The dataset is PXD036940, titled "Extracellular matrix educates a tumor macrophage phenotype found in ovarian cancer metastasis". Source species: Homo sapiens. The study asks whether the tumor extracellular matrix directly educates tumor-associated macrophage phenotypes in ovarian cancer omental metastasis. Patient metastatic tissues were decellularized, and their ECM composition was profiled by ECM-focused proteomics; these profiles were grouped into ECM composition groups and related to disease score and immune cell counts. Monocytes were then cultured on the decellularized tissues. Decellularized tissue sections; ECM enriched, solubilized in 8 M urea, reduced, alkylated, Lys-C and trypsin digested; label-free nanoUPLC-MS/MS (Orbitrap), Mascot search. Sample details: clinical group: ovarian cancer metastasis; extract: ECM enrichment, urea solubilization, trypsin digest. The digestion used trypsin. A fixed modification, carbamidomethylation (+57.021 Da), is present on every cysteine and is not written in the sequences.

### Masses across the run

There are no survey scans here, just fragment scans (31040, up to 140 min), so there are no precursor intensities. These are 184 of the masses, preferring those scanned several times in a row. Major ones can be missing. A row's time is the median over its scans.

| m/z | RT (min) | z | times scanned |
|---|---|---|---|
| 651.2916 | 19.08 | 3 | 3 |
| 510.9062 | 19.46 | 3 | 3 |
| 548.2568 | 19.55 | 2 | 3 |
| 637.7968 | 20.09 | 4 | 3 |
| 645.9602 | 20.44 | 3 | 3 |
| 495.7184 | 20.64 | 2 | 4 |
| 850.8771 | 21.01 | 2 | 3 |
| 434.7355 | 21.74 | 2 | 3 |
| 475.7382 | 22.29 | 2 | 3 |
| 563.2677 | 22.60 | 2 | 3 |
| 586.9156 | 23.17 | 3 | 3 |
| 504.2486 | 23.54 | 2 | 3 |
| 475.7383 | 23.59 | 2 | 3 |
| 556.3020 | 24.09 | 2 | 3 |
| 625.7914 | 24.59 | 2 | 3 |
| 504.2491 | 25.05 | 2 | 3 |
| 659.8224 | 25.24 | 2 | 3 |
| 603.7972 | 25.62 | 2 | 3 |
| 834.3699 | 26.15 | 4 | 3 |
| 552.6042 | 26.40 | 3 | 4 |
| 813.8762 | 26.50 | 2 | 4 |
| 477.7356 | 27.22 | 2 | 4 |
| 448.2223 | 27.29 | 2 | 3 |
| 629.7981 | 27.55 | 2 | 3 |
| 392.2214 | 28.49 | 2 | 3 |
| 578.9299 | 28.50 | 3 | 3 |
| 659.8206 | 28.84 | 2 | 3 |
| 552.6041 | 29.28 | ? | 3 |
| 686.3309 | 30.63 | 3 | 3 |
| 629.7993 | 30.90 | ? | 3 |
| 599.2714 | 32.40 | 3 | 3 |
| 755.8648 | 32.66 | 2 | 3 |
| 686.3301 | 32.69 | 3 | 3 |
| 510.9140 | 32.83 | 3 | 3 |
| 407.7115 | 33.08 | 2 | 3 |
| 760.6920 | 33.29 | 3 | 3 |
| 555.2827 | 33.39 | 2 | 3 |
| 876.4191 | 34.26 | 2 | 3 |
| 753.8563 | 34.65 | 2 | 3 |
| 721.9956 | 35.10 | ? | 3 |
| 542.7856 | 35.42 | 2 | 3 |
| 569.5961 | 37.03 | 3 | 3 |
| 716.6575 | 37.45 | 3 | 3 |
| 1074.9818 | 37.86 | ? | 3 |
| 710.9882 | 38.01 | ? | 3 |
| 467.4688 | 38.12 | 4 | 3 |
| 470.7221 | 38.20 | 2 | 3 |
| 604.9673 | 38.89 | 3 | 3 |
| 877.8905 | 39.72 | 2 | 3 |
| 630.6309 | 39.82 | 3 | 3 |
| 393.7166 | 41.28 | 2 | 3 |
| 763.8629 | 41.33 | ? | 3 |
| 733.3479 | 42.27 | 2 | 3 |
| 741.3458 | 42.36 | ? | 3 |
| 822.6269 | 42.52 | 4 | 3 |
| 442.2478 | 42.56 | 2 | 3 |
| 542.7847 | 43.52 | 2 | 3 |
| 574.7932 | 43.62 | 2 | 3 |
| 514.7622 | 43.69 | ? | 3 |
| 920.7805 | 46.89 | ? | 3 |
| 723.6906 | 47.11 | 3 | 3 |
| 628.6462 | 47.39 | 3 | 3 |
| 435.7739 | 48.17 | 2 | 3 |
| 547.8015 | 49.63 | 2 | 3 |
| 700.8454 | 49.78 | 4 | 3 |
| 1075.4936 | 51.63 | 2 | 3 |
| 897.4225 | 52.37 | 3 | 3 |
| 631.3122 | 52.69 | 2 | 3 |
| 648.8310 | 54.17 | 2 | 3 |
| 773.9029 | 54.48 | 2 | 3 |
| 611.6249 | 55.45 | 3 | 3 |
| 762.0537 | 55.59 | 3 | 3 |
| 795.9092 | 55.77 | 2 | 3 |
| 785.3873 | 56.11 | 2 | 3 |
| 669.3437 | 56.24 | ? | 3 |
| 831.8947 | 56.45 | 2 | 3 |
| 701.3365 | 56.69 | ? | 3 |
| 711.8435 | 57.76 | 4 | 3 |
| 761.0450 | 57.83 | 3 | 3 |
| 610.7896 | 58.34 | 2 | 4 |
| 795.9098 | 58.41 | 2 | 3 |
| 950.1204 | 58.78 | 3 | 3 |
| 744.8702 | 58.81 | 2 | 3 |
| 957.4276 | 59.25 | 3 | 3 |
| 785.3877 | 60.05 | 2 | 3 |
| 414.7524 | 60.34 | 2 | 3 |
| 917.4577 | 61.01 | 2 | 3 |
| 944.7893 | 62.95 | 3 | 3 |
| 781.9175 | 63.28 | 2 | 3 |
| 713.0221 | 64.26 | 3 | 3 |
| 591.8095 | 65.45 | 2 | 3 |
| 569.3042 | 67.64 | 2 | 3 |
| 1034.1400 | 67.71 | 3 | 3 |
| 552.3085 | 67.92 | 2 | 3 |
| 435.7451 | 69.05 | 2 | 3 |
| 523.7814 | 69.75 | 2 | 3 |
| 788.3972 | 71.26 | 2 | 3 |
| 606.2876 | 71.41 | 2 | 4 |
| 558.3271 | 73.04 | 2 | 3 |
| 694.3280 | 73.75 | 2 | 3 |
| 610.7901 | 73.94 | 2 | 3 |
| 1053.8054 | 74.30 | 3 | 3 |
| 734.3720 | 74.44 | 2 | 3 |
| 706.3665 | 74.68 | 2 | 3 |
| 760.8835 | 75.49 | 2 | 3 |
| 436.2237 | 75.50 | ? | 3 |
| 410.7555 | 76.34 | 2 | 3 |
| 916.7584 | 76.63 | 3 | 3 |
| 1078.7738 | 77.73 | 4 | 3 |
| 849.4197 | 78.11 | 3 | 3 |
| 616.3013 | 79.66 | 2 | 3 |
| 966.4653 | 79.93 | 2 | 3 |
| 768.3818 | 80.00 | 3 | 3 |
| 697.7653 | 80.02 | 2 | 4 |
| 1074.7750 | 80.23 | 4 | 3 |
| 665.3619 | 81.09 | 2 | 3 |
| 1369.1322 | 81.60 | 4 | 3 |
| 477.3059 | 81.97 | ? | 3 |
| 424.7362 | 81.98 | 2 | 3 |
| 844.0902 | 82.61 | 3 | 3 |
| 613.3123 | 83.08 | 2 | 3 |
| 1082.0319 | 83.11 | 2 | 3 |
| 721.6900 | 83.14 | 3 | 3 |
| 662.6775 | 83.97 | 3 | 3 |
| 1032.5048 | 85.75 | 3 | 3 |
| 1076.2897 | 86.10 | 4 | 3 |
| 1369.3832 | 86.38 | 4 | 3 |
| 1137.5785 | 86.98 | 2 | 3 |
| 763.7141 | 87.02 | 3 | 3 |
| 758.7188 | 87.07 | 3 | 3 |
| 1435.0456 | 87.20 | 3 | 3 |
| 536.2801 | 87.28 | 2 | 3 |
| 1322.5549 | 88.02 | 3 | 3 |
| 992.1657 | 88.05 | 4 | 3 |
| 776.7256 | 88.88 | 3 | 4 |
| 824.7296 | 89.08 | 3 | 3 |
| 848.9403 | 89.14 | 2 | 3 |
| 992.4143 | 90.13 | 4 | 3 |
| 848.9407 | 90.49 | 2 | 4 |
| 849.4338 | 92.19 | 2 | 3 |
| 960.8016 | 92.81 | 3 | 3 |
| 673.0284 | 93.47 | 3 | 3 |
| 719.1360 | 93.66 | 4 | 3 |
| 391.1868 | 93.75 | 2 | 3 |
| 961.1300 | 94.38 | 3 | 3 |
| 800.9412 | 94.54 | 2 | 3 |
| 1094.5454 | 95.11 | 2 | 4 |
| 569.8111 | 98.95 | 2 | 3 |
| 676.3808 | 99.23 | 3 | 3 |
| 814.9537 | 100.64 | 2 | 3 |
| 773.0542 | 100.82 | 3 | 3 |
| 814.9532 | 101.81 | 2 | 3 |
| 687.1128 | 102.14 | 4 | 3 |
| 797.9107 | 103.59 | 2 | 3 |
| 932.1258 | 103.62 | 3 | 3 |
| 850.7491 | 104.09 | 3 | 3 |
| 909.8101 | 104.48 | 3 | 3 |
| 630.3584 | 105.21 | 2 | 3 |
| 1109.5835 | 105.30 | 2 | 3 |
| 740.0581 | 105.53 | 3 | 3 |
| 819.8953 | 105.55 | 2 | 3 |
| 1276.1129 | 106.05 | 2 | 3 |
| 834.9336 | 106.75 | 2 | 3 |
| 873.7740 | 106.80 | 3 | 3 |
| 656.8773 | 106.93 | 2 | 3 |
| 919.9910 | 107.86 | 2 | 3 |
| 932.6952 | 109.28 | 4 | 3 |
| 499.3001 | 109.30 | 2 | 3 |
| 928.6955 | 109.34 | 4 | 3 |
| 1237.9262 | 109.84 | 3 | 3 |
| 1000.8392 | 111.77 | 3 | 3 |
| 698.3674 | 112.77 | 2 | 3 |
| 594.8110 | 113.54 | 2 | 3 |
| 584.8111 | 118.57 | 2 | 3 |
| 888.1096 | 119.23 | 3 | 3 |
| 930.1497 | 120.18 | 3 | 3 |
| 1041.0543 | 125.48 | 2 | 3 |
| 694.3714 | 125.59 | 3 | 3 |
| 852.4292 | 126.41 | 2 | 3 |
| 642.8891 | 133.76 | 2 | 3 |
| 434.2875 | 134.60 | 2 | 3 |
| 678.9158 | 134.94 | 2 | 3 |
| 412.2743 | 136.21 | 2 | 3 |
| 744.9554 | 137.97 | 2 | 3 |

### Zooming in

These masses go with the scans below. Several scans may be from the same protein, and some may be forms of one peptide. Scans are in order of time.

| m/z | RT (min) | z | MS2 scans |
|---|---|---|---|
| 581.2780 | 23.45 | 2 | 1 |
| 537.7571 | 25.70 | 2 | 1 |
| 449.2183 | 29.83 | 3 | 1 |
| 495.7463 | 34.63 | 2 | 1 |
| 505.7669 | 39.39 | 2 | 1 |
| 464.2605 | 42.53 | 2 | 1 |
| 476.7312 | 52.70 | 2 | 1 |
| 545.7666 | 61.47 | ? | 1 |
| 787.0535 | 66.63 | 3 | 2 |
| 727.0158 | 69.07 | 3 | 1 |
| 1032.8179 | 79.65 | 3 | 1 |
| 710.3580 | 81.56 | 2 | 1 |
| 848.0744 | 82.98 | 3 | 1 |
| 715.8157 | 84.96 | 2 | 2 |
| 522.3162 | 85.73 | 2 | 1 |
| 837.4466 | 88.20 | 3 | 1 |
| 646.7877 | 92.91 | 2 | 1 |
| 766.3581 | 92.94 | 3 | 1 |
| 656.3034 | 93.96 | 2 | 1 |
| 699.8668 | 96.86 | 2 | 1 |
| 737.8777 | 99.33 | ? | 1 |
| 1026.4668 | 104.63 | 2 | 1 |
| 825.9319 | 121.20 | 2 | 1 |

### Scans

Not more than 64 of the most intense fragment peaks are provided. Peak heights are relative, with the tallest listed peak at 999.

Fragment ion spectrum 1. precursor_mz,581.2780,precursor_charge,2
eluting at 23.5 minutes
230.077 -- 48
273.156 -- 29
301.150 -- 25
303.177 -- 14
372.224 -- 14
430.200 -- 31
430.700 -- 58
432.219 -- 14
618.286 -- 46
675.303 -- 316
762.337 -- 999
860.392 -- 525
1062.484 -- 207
Sequences that fit:
- VGSGVSGGEEGAR | 0.99
Protein: 6-phosphogluconate dehydrogenase, decarboxylating (PGD, P52209)
Fragment assignments:
273.156 → a4
301.150 → b4
303.177 → y3
432.219 → y4
618.286 → y6
675.303 → y7
762.337 → y8
1062.484 → y12

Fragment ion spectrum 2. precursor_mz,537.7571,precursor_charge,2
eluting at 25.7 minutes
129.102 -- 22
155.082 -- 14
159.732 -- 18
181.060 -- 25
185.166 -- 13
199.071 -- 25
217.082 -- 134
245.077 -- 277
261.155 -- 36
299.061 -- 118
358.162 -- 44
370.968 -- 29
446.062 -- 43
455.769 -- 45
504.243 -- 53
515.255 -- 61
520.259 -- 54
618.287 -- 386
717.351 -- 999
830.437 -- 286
Sequences that fit:
- DEIVNNENK | 0.99
Protein: Protein disulfide-isomerase A3 (PDIA3, P30101)
Fragment assignments:
129.102 → y1-H2O
217.082 → a2
245.077 → b2
261.155 → y2
358.162 → b3
504.243 → y4
618.287 → y5
717.351 → y6
830.437 → y7

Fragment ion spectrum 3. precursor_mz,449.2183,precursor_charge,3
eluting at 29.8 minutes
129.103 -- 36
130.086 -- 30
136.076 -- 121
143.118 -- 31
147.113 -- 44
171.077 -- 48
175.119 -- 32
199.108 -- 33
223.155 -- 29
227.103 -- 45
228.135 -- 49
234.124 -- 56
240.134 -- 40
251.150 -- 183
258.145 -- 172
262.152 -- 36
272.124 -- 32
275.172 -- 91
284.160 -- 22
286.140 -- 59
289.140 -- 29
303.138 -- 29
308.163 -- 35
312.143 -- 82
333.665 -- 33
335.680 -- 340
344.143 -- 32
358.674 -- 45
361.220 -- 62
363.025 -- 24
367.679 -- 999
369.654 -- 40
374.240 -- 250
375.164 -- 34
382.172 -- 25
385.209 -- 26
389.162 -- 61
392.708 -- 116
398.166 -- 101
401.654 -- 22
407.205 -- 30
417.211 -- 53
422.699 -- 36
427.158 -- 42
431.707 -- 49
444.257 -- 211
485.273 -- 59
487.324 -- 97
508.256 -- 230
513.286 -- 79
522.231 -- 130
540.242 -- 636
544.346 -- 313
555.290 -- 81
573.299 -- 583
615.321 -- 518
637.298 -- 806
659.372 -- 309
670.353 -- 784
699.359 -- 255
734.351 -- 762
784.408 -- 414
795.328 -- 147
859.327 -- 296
Sequences that fit:
- LHSSDM(+15.99)N(+0.98)GLVQK | 0.99
Protein: Laminin subunit alpha-4 (LAMA4, Q16363)
Fragment assignments:
129.103 → y1-H2O
130.086 → y1-NH3
147.113 → y1
223.155 → a2
251.150 → b2
258.145 → y2-NH3
275.172 → y2
286.140 → int N(+0.98)GL
344.143 → b6²⁺
374.240 → y3
385.209 → int N(+0.98)GLV
401.654 → b7²⁺
407.205 → b4-H2O
427.158 → int HSSD
487.324 → y4
522.231 → b5-H2O
540.242 → b5
544.346 → y5
659.372 → y6
795.328 → b8-CH4SO
859.327 → b8

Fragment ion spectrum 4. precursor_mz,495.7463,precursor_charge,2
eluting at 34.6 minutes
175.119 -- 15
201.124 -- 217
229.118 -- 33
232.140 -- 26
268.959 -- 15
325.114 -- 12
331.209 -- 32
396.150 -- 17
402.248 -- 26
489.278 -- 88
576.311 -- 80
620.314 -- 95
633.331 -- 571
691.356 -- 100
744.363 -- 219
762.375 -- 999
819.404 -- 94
Sequences that fit:
- DIEGSSAVGR | 0.99
Protein: Laminin subunit alpha-4 (LAMA4, Q16363)
Fragment assignments:
175.119 → y1
201.124 → a2
229.118 → b2
232.140 → y2
331.209 → y3
402.248 → y4
489.278 → y5
576.311 → y6
633.331 → y7
744.363 → y8-H2O
762.375 → y8

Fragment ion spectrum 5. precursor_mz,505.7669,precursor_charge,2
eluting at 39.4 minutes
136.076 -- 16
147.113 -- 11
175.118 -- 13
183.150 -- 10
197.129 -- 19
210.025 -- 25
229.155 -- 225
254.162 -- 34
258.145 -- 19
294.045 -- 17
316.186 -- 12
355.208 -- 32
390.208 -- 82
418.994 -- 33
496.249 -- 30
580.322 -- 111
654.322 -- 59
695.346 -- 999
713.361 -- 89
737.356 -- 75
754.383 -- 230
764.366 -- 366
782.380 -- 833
Sequences that fit:
- RPTPQDSPI | 0.99
Protein: Fatty acid synthase (FASN, P49327)
Fragment assignments:
229.155 → y2
254.162 → b2
316.186 → y3
355.208 → b3
580.322 → b5
695.346 → b6
754.383 → a7
764.366 → b7-H2O
782.380 → b7

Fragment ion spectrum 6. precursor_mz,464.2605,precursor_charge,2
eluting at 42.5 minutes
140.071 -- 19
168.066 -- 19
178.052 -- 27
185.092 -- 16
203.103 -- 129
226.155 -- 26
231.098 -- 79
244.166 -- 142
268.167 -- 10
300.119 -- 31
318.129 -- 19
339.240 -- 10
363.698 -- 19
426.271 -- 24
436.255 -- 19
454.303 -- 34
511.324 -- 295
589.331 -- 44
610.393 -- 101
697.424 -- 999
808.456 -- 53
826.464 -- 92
Sequences that fit:
- TESVGPLPK | 0.99
Protein: Lumican (LUM, P51884)
Fragment assignments:
203.103 → a2
226.155 → y2-H2O
231.098 → b2
244.166 → y2
268.167 → int GPL
300.119 → b3-H2O
318.129 → b3
339.240 → y3-H2O
454.303 → y4
511.324 → y5
610.393 → y6
697.424 → y7
808.456 → y8-H2O
826.464 → y8

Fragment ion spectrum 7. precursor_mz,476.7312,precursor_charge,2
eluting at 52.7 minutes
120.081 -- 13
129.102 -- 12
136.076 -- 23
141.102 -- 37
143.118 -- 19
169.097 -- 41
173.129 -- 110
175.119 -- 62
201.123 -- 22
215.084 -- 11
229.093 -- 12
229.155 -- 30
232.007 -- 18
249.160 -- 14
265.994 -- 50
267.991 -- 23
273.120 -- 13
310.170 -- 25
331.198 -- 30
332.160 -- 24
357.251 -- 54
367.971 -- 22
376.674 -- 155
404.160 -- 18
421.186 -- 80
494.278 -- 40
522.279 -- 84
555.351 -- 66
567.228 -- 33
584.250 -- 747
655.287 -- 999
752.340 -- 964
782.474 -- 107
Sequences that fit:
- SLPAYMDR | 0.99
Protein: Cytochrome c oxidase subunit 4 isoform 1, mitochondrial (COX4I1, P13073)
Fragment assignments:
136.076 → immonium Y
141.102 → int PA-CO
169.097 → int PA
173.129 → a2
175.119 → y1
201.123 → b2
273.120 → y2-NH3
332.160 → int PAY
376.674 → y6²⁺
404.160 → y3-NH3
421.186 → y3
567.228 → y4-NH3
584.250 → y4
655.287 → y5
752.340 → y6

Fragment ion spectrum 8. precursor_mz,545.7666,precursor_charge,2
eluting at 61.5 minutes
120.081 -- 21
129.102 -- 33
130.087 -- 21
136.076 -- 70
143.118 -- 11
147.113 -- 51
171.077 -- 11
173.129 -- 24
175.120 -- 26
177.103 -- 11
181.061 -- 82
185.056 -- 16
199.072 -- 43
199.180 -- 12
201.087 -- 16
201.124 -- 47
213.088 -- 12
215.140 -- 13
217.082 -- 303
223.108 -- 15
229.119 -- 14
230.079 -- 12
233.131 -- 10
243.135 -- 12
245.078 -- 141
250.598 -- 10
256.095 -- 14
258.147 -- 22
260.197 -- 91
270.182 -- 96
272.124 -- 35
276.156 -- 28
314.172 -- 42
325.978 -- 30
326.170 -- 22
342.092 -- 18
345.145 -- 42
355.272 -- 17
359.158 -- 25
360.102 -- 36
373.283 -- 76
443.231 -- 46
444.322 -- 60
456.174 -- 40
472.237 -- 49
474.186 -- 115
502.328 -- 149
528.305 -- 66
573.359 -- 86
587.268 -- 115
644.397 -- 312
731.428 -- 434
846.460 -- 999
Sequences that fit:
- DEDSAEALLK | 0.99
Protein: Spectrin alpha chain, non-erythrocytic 1 (SPTAN1, Q13813)
Fragment assignments:
129.102 → y1-H2O
130.087 → y1-NH3
147.113 → y1
201.087 → int AE
217.082 → a2
245.078 → b2
260.197 → y2
272.124 → int AEA
314.172 → int EAL
342.092 → b3-H2O
355.272 → y3-H2O
359.158 → int SAEA
360.102 → b3
373.283 → y3
444.322 → y4
573.359 → y5
644.397 → y6
731.428 → y7
846.460 → y8

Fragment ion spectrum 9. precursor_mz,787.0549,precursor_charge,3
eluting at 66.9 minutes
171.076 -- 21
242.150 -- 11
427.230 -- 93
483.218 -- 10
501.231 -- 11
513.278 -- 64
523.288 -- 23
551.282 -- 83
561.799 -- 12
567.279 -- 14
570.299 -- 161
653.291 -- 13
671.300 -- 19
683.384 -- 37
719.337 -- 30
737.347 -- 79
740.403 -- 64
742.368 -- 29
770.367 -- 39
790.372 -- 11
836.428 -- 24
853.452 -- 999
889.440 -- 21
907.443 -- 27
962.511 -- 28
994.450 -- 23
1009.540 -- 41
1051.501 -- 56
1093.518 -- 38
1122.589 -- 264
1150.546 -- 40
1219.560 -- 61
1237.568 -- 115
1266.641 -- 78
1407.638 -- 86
Sequences that fit:
- GEP(+15.99)GPP(+15.99)GLP(+15.99)GSVGSP(+15.99)GVP(+15.99)GIGPP(+15.99)GAR | 0.30
- none of these | 0.70
Protein: Collagen alpha-1(IV) chain (COL4A1, P02462), if the peptide is right
Fragment assignments:
171.076 → int P(+15.99)G
427.230 → y9²⁺
501.231 → int P(+15.99)GSVGS
513.278 → y5
551.282 → int P(+15.99)GPP(+15.99)GL
561.799 → y12²⁺
570.299 → y6
683.384 → y7
719.337 → b8-H2O
737.347 → b8
740.403 → y8
836.428 → y9-NH3
853.452 → y9
994.450 → b11
1009.540 → y11
1093.518 → b12
1122.589 → y12
1150.546 → b13
1219.560 → b14-H2O
1237.568 → b14
1266.641 → y14
1407.638 → b16

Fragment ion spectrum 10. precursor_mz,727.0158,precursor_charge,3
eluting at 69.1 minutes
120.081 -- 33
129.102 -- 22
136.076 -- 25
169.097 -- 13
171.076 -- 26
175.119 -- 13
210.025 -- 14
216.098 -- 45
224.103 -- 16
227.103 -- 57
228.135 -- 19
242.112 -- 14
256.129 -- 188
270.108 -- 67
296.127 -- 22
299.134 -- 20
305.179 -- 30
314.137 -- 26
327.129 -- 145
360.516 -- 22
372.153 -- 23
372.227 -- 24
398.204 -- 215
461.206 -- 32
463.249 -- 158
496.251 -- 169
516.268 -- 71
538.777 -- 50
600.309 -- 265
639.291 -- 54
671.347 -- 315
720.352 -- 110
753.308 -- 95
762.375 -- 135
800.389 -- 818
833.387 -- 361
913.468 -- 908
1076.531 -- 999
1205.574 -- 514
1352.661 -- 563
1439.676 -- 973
Sequences that fit:
- QSAGVAPESFEYIEAHGTGTK | 0.99
Protein: Fatty acid synthase (FASN, P49327)
Fragment assignments:
120.081 → immonium F
129.102 → y1-H2O
136.076 → immonium Y
169.097 → int AP
216.098 → b2
227.103 → int PE
228.135 → int AGV
270.108 → b3-NH3
305.179 → y3
327.129 → b4-NH3
463.249 → y5
496.251 → b6-H2O
538.777 → y10²⁺
600.309 → y6
671.347 → y7
720.352 → y13²⁺
753.308 → int PESFEY
800.389 → y8
833.387 → y15²⁺
913.468 → y9
1076.531 → y10
1205.574 → y11
1352.661 → y12
1439.676 → y13

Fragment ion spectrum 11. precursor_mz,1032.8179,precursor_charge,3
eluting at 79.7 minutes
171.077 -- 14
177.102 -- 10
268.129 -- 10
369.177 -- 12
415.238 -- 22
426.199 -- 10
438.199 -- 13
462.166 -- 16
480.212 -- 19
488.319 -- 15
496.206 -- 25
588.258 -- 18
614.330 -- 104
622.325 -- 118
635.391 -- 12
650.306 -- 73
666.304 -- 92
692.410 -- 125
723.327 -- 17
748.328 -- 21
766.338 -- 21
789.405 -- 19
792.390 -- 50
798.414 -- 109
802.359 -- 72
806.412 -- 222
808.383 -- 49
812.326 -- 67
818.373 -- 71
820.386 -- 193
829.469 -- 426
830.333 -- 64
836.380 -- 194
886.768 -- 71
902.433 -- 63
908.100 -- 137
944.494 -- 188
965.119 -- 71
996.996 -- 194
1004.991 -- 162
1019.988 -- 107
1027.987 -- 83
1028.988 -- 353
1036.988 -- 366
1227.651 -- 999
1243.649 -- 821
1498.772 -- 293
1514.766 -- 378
Sequences that fit:
- GFP(+15.99)GPP(+15.99)GPDGLP(+15.99)GSM(+15.99)GP(+15.99)P(+15.99)GTPSVDHGFLVTR | 0.20
- GFP(+15.99)GP(+15.99)P(+15.99)GPDGLP(+15.99)GSM(+15.99)GPP(+15.99)GTPSVDHGFLVTR | 0.10
- GFP(+15.99)GP(+15.99)P(+15.99)GPDGLP(+15.99)GSMGP(+15.99)P(+15.99)GTPSVDHGFLVTR | 0.05
- none of these | 0.65
Too few site-determining ions to place the modification firmly.
Protein: Collagen alpha-1(IV) chain (COL4A1, P02462), if the peptide is right
Fragment assignments for the leading candidate:
171.077 → int P(+15.99)G
177.102 → a2
268.129 → int P(+15.99)GP
369.177 → int P(+15.99)GTP
415.238 → y7²⁺
438.199 → int P(+15.99)GPP(+15.99)G
462.166 → int P(+15.99)GSM(+15.99)G
480.212 → int PP(+15.99)GPD
488.319 → y4
614.330 → y11²⁺
635.391 → y5
692.410 → y6
806.412 → y15²⁺
829.469 → y7
944.494 → y8
1004.991 → y20-CH4SO²⁺
1027.987 → y20-H2O²⁺
1036.988 → y20²⁺
1227.651 → y11
1498.772 → y14

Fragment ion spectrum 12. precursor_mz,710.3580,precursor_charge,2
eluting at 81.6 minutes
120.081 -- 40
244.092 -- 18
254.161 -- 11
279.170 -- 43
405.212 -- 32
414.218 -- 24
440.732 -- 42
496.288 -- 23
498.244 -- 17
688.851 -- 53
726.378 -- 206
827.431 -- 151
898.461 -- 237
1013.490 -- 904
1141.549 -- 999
Sequences that fit:
- RPELTETADQFI | 0.99
Protein: Laminin subunit alpha-4 (LAMA4, Q16363)
Fragment assignments:
120.081 → immonium F
244.092 → int DQ
254.161 → b2
279.170 → y2
405.212 → b7-H2O²⁺
414.218 → b7²⁺
440.732 → b8-H2O²⁺
496.288 → b4
498.244 → b9-H2O²⁺
726.378 → b6
827.431 → b7
898.461 → b8
1013.490 → b9
1141.549 → b10

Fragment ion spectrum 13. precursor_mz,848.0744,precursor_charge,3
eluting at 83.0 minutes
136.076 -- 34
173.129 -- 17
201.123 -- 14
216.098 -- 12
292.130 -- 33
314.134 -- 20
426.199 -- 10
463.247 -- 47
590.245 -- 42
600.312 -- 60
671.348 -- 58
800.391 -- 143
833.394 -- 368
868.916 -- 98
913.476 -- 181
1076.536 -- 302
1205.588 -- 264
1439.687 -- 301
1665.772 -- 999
Relative to scan 10, the neutral mass is about 363.18 Da heavier. Shared peaks include that scan's y6, y7, y8, y9, y10, y11, y13 and y15²⁺.
Sequences that fit:
- SLYQSAGVAPESFEYIEAHGTGTK | 0.90
Protein: Fatty acid synthase (FASN, P49327)
Fragment assignments:
136.076 → immonium Y
173.129 → a2
201.123 → b2
216.098 → int QS
292.130 → int YQ
314.134 → int PES
463.247 → y5
590.245 → int PESFE
600.312 → y6
671.348 → y7
800.391 → y8
833.394 → y15²⁺
868.916 → y16²⁺
913.476 → y9
1076.536 → y10
1205.588 → y11
1439.687 → y13
1665.772 → y15

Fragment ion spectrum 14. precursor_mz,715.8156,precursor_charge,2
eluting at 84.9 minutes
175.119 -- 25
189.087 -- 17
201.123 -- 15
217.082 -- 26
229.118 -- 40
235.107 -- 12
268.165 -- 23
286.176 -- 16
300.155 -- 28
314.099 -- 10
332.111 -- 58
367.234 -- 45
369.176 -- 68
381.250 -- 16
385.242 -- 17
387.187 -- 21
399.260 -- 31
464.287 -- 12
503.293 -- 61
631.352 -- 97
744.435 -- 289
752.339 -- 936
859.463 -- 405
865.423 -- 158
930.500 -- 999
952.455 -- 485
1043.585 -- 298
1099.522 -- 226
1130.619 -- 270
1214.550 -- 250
Sequences that fit:
- SEDFSLPAYMDR | 0.99
Protein: Cytochrome c oxidase subunit 4 isoform 1, mitochondrial (COX4I1, P13073)
Fragment assignments:
175.119 → y1
189.087 → a2
201.123 → int SL
217.082 → b2
235.107 → int FS
314.099 → b3-H2O
332.111 → b3
752.339 → y6
865.423 → y7
952.455 → y8
1099.522 → y9
1214.550 → y10

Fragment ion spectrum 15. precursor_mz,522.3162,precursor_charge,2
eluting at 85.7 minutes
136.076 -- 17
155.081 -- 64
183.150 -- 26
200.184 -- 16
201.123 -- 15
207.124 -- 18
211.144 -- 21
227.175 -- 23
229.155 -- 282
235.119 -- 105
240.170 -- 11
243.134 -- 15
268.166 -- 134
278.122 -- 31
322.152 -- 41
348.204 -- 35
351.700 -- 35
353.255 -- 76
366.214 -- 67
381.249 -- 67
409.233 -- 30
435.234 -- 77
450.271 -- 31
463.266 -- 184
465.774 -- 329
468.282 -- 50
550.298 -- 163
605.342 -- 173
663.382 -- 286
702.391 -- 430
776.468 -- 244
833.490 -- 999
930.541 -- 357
Sequences that fit:
- IPGLLSPHPL | 0.99
Protein: Fatty acid synthase (FASN, P49327)
Fragment assignments:
155.081 → int PG
183.150 → a2
201.123 → int LS
207.124 → int PH-CO
211.144 → b2
227.175 → int LL
229.155 → y2
235.119 → int PH
240.170 → a3
268.166 → b3
322.152 → int SPH
348.204 → y3-H2O
353.255 → a4
366.214 → y3
381.249 → b4
435.234 → int LSPH
463.266 → y4
465.774 → y9²⁺
468.282 → int PGLLS
550.298 → y5
663.382 → y6
776.468 → y7
833.490 → y8
930.541 → y9

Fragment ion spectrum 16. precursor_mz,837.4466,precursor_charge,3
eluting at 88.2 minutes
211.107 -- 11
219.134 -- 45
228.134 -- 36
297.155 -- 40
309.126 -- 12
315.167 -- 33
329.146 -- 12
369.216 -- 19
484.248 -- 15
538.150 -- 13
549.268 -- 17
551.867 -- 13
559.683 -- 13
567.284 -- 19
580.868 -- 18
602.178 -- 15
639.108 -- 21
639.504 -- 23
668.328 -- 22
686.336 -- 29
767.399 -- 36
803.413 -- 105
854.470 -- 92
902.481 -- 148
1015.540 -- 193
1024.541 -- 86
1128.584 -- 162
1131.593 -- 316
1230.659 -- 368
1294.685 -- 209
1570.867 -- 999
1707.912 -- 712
Sequences that fit:
- LNSVQSSERPLFLVHPIEGSTTV | 0.60
- none of these | 0.40
Protein: Fatty acid synthase (FASN, P49327), if the peptide is right
Fragment assignments:
211.107 → b2-NH3
219.134 → y2
228.134 → b2
297.155 → b3-H2O
315.167 → b3
803.413 → y8
854.470 → b15²⁺
1015.540 → b18-NH3²⁺
1570.867 → b14
1707.912 → b15

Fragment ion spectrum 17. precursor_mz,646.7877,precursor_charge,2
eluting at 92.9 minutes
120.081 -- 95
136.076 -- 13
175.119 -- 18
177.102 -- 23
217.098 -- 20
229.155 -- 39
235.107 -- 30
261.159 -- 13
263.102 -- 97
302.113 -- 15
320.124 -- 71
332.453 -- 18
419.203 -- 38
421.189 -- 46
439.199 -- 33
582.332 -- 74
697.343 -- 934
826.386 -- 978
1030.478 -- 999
Sequences that fit:
- FDGFEGGFNFR | 0.99
Protein: Laminin subunit alpha-4 (LAMA4, Q16363)
Fragment assignments:
120.081 → immonium F
175.119 → y1
235.107 → a2
263.102 → b2
302.113 → b3-H2O
320.124 → b3
419.203 → y3-NH3
697.343 → y6
826.386 → y7
1030.478 → y9

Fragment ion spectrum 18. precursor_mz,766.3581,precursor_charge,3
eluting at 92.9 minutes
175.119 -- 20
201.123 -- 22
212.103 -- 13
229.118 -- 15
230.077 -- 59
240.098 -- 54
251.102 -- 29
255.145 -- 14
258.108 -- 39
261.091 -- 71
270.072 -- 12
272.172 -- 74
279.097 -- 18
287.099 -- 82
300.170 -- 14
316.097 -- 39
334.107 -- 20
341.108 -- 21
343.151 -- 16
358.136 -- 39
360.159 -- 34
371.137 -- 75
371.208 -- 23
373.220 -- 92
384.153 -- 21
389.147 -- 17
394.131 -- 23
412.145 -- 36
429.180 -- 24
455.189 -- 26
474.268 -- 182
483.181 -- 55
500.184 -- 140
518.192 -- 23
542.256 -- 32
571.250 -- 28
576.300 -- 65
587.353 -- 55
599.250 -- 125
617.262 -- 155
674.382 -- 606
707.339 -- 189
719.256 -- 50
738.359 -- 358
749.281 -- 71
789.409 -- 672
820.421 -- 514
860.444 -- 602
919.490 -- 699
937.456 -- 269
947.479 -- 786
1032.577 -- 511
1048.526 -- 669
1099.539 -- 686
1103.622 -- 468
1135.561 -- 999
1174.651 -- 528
Sequences that fit:
- EQMEVVN(+0.98)MSLSTSADSLTTPR | 0.90
Protein: Laminin subunit alpha-4 (LAMA4, Q16363)
Fragment assignments:
175.119 → y1
201.123 → int SL
229.118 → int EV
240.098 → b2-H2O
255.145 → y2-NH3
258.108 → b2
261.091 → int ME
272.172 → y2
316.097 → int N(+0.98)MS-H2O
334.107 → int N(+0.98)MS
360.159 → int MEV
371.137 → b3-H2O
373.220 → y3
389.147 → b3
474.268 → y4
500.184 → b4-H2O
518.192 → b4
587.353 → y5
599.250 → b5-H2O
617.262 → b5
674.382 → y6
789.409 → y7
860.444 → y8
947.479 → y9
1048.526 → y10
1135.561 → y11

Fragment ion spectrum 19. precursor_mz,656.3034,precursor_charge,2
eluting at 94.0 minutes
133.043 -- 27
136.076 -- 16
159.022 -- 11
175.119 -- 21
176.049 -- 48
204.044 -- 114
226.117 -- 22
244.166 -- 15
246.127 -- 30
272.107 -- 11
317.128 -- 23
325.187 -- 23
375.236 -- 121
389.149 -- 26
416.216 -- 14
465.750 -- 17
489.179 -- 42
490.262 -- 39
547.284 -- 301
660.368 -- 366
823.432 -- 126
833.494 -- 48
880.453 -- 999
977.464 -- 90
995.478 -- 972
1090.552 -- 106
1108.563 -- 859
Sequences that fit:
- (+43.01)-CLDGYIGDSIR | 0.90
Protein: Laminin subunit alpha-4 (LAMA4, Q16363)
Fragment assignments:
133.043 → immonium C(cam)
136.076 → immonium Y
175.119 → y1
176.049 → a1
204.044 → b1
317.128 → b2
375.236 → y3
489.179 → b4
490.262 → y4
547.284 → y5
660.368 → y6
823.432 → y7
880.453 → y8
977.464 → y9-H2O
995.478 → y9
1090.552 → y10-H2O
1108.563 → y10

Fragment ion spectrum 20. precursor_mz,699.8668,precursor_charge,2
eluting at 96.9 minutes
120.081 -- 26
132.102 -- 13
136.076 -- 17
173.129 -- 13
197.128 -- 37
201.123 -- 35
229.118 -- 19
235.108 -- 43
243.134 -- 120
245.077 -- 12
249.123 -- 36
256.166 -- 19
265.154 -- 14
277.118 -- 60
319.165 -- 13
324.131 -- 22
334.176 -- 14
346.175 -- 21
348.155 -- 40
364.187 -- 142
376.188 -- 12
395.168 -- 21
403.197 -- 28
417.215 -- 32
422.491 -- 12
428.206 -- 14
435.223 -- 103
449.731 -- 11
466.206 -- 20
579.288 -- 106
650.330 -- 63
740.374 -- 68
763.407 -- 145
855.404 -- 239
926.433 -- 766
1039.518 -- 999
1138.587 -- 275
Sequences that fit:
- FEALAAHDALVEL | 0.99
Protein: Fumarate hydratase, mitochondrial (FH, P07954)
Fragment assignments:
120.081 → immonium F
132.102 → y1
201.123 → int VE-CO
229.118 → int VE
243.134 → y2-H2O
249.123 → a2
256.166 → int ALA
277.118 → b2
324.131 → int AHD
348.155 → b3
395.168 → int AAHD
428.206 → b8²⁺
740.374 → b7
855.404 → b8
926.433 → b9
1039.518 → b10
1138.587 → b11

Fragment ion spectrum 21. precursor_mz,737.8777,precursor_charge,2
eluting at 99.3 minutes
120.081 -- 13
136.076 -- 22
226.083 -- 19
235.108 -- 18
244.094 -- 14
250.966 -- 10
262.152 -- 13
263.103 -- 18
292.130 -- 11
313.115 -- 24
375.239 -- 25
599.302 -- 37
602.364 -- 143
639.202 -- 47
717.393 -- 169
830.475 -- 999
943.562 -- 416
Sequences that fit:
- ENSSNILDNLLSR | 0.99
Protein: Atrial natriuretic peptide receptor 1 (NPR1, P16066)
Fragment assignments:
226.083 → b2-H2O
244.094 → b2
262.152 → y2
313.115 → b3-H2O
375.239 → y3
602.364 → y5
717.393 → y6
830.475 → y7
943.562 → y8

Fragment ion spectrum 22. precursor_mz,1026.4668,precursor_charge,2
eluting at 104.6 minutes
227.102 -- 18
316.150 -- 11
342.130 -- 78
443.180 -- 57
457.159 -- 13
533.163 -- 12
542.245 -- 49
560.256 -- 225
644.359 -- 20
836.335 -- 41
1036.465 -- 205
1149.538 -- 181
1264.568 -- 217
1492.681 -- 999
Sequences that fit:
- KGEFSGDDSLLDLDPEDTV | 0.90
Protein: Laminin subunit alpha-4 (LAMA4, Q16363)
Fragment assignments:
227.102 → int PE
316.150 → y3-H2O
342.130 → int DPE
443.180 → int PEDT
457.159 → int DPED
542.245 → y5-H2O
560.256 → y5
836.335 → b8
1036.465 → b10
1149.538 → b11
1264.568 → b12
1492.681 → b14

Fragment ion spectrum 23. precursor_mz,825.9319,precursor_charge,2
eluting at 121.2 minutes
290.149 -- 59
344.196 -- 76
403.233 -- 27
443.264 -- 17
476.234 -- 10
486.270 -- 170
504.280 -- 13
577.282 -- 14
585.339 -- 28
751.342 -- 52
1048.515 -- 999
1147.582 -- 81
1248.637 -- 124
Sequences that fit:
- (+43.01)-VFLTVPSLSSTAEEK | 0.85
- none of these | 0.15
Protein: Laminin subunit alpha-4 (LAMA4, Q16363)
Fragment assignments:
290.149 → b2
403.233 → b3
476.234 → y4
486.270 → b4-H2O
504.280 → b4
577.282 → y5
585.339 → b5-H2O
751.342 → y7
1048.515 → y10
1147.582 → y11
1248.637 → y12

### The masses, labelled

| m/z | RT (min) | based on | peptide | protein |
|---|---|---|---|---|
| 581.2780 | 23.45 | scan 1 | VGSGVSGGEEGAR | PGD |
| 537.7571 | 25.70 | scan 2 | DEIVNNENK | PDIA3 |
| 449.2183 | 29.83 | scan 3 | LHSSDM(+15.99)N(+0.98)GLVQK | LAMA4 |
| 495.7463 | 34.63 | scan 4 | DIEGSSAVGR | LAMA4 |
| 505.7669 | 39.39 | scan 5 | RPTPQDSPI | FASN |
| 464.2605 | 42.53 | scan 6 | TESVGPLPK | LUM |
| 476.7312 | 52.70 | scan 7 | SLPAYMDR | COX4I1 |
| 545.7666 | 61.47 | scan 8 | DEDSAEALLK | SPTAN1 |
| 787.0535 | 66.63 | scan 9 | GEP(+15.99)GPP(+15.99)GLP(+15.99)GSVGSP(+15.99)GVP(+15.99)GIGPP(+15.99)GAR (only a guess) | COL4A1, if the peptide is right |
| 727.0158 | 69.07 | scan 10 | QSAGVAPESFEYIEAHGTGTK | FASN |
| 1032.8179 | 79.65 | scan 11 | GFP(+15.99)GPP(+15.99)GPDGLP(+15.99)GSM(+15.99)GP(+15.99)P(+15.99)GTPSVDHGFLVTR (only a guess) | COL4A1, if the peptide is right |
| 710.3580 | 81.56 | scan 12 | RPELTETADQFI | LAMA4 |
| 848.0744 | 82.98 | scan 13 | SLYQSAGVAPESFEYIEAHGTGTK | FASN |
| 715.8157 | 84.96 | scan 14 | SEDFSLPAYMDR | COX4I1 |
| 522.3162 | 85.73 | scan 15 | IPGLLSPHPL | FASN |
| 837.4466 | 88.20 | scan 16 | LNSVQSSERPLFLVHPIEGSTTV (uncertain) | FASN, if the peptide is right |
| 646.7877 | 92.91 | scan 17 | FDGFEGGFNFR | LAMA4 |
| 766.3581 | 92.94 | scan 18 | EQMEVVN(+0.98)MSLSTSADSLTTPR | LAMA4 |
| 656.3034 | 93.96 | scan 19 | (+43.01)-CLDGYIGDSIR | LAMA4 |
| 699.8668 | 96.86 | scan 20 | FEALAAHDALVEL | FH |
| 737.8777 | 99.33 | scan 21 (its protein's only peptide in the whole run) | ENSSNILDNLLSR | NPR1 (rests on one peptide) |
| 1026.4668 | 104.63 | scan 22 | KGEFSGDDSLLDLDPEDTV | LAMA4 |
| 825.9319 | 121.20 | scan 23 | (+43.01)-VFLTVPSLSSTAEEK | LAMA4 |

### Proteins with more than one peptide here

- Scans 3, 4, 12, 17, 18, 19, 22 and 23: 8 peptides of Laminin subunit alpha-4 (LAMA4, Q16363). These scans cover residues 35-44, 113-123, 525-545, 608-619, 871-882, 945-959, 963-981 and 1254-1264 of its 1823 residues.
- Scans 5, 10, 13 and 15: 4 peptides of Fatty acid synthase (FASN, P49327). These scans cover residues 275-298, 1256-1265 and 1405-1413 of its 2511 residues. Scan 16 may belong here too.
- Scans 7 and 14: 2 peptides of Cytochrome c oxidase subunit 4 isoform 1, mitochondrial (COX4I1, P13073). These scans cover residues 30-41 of its 169 residues.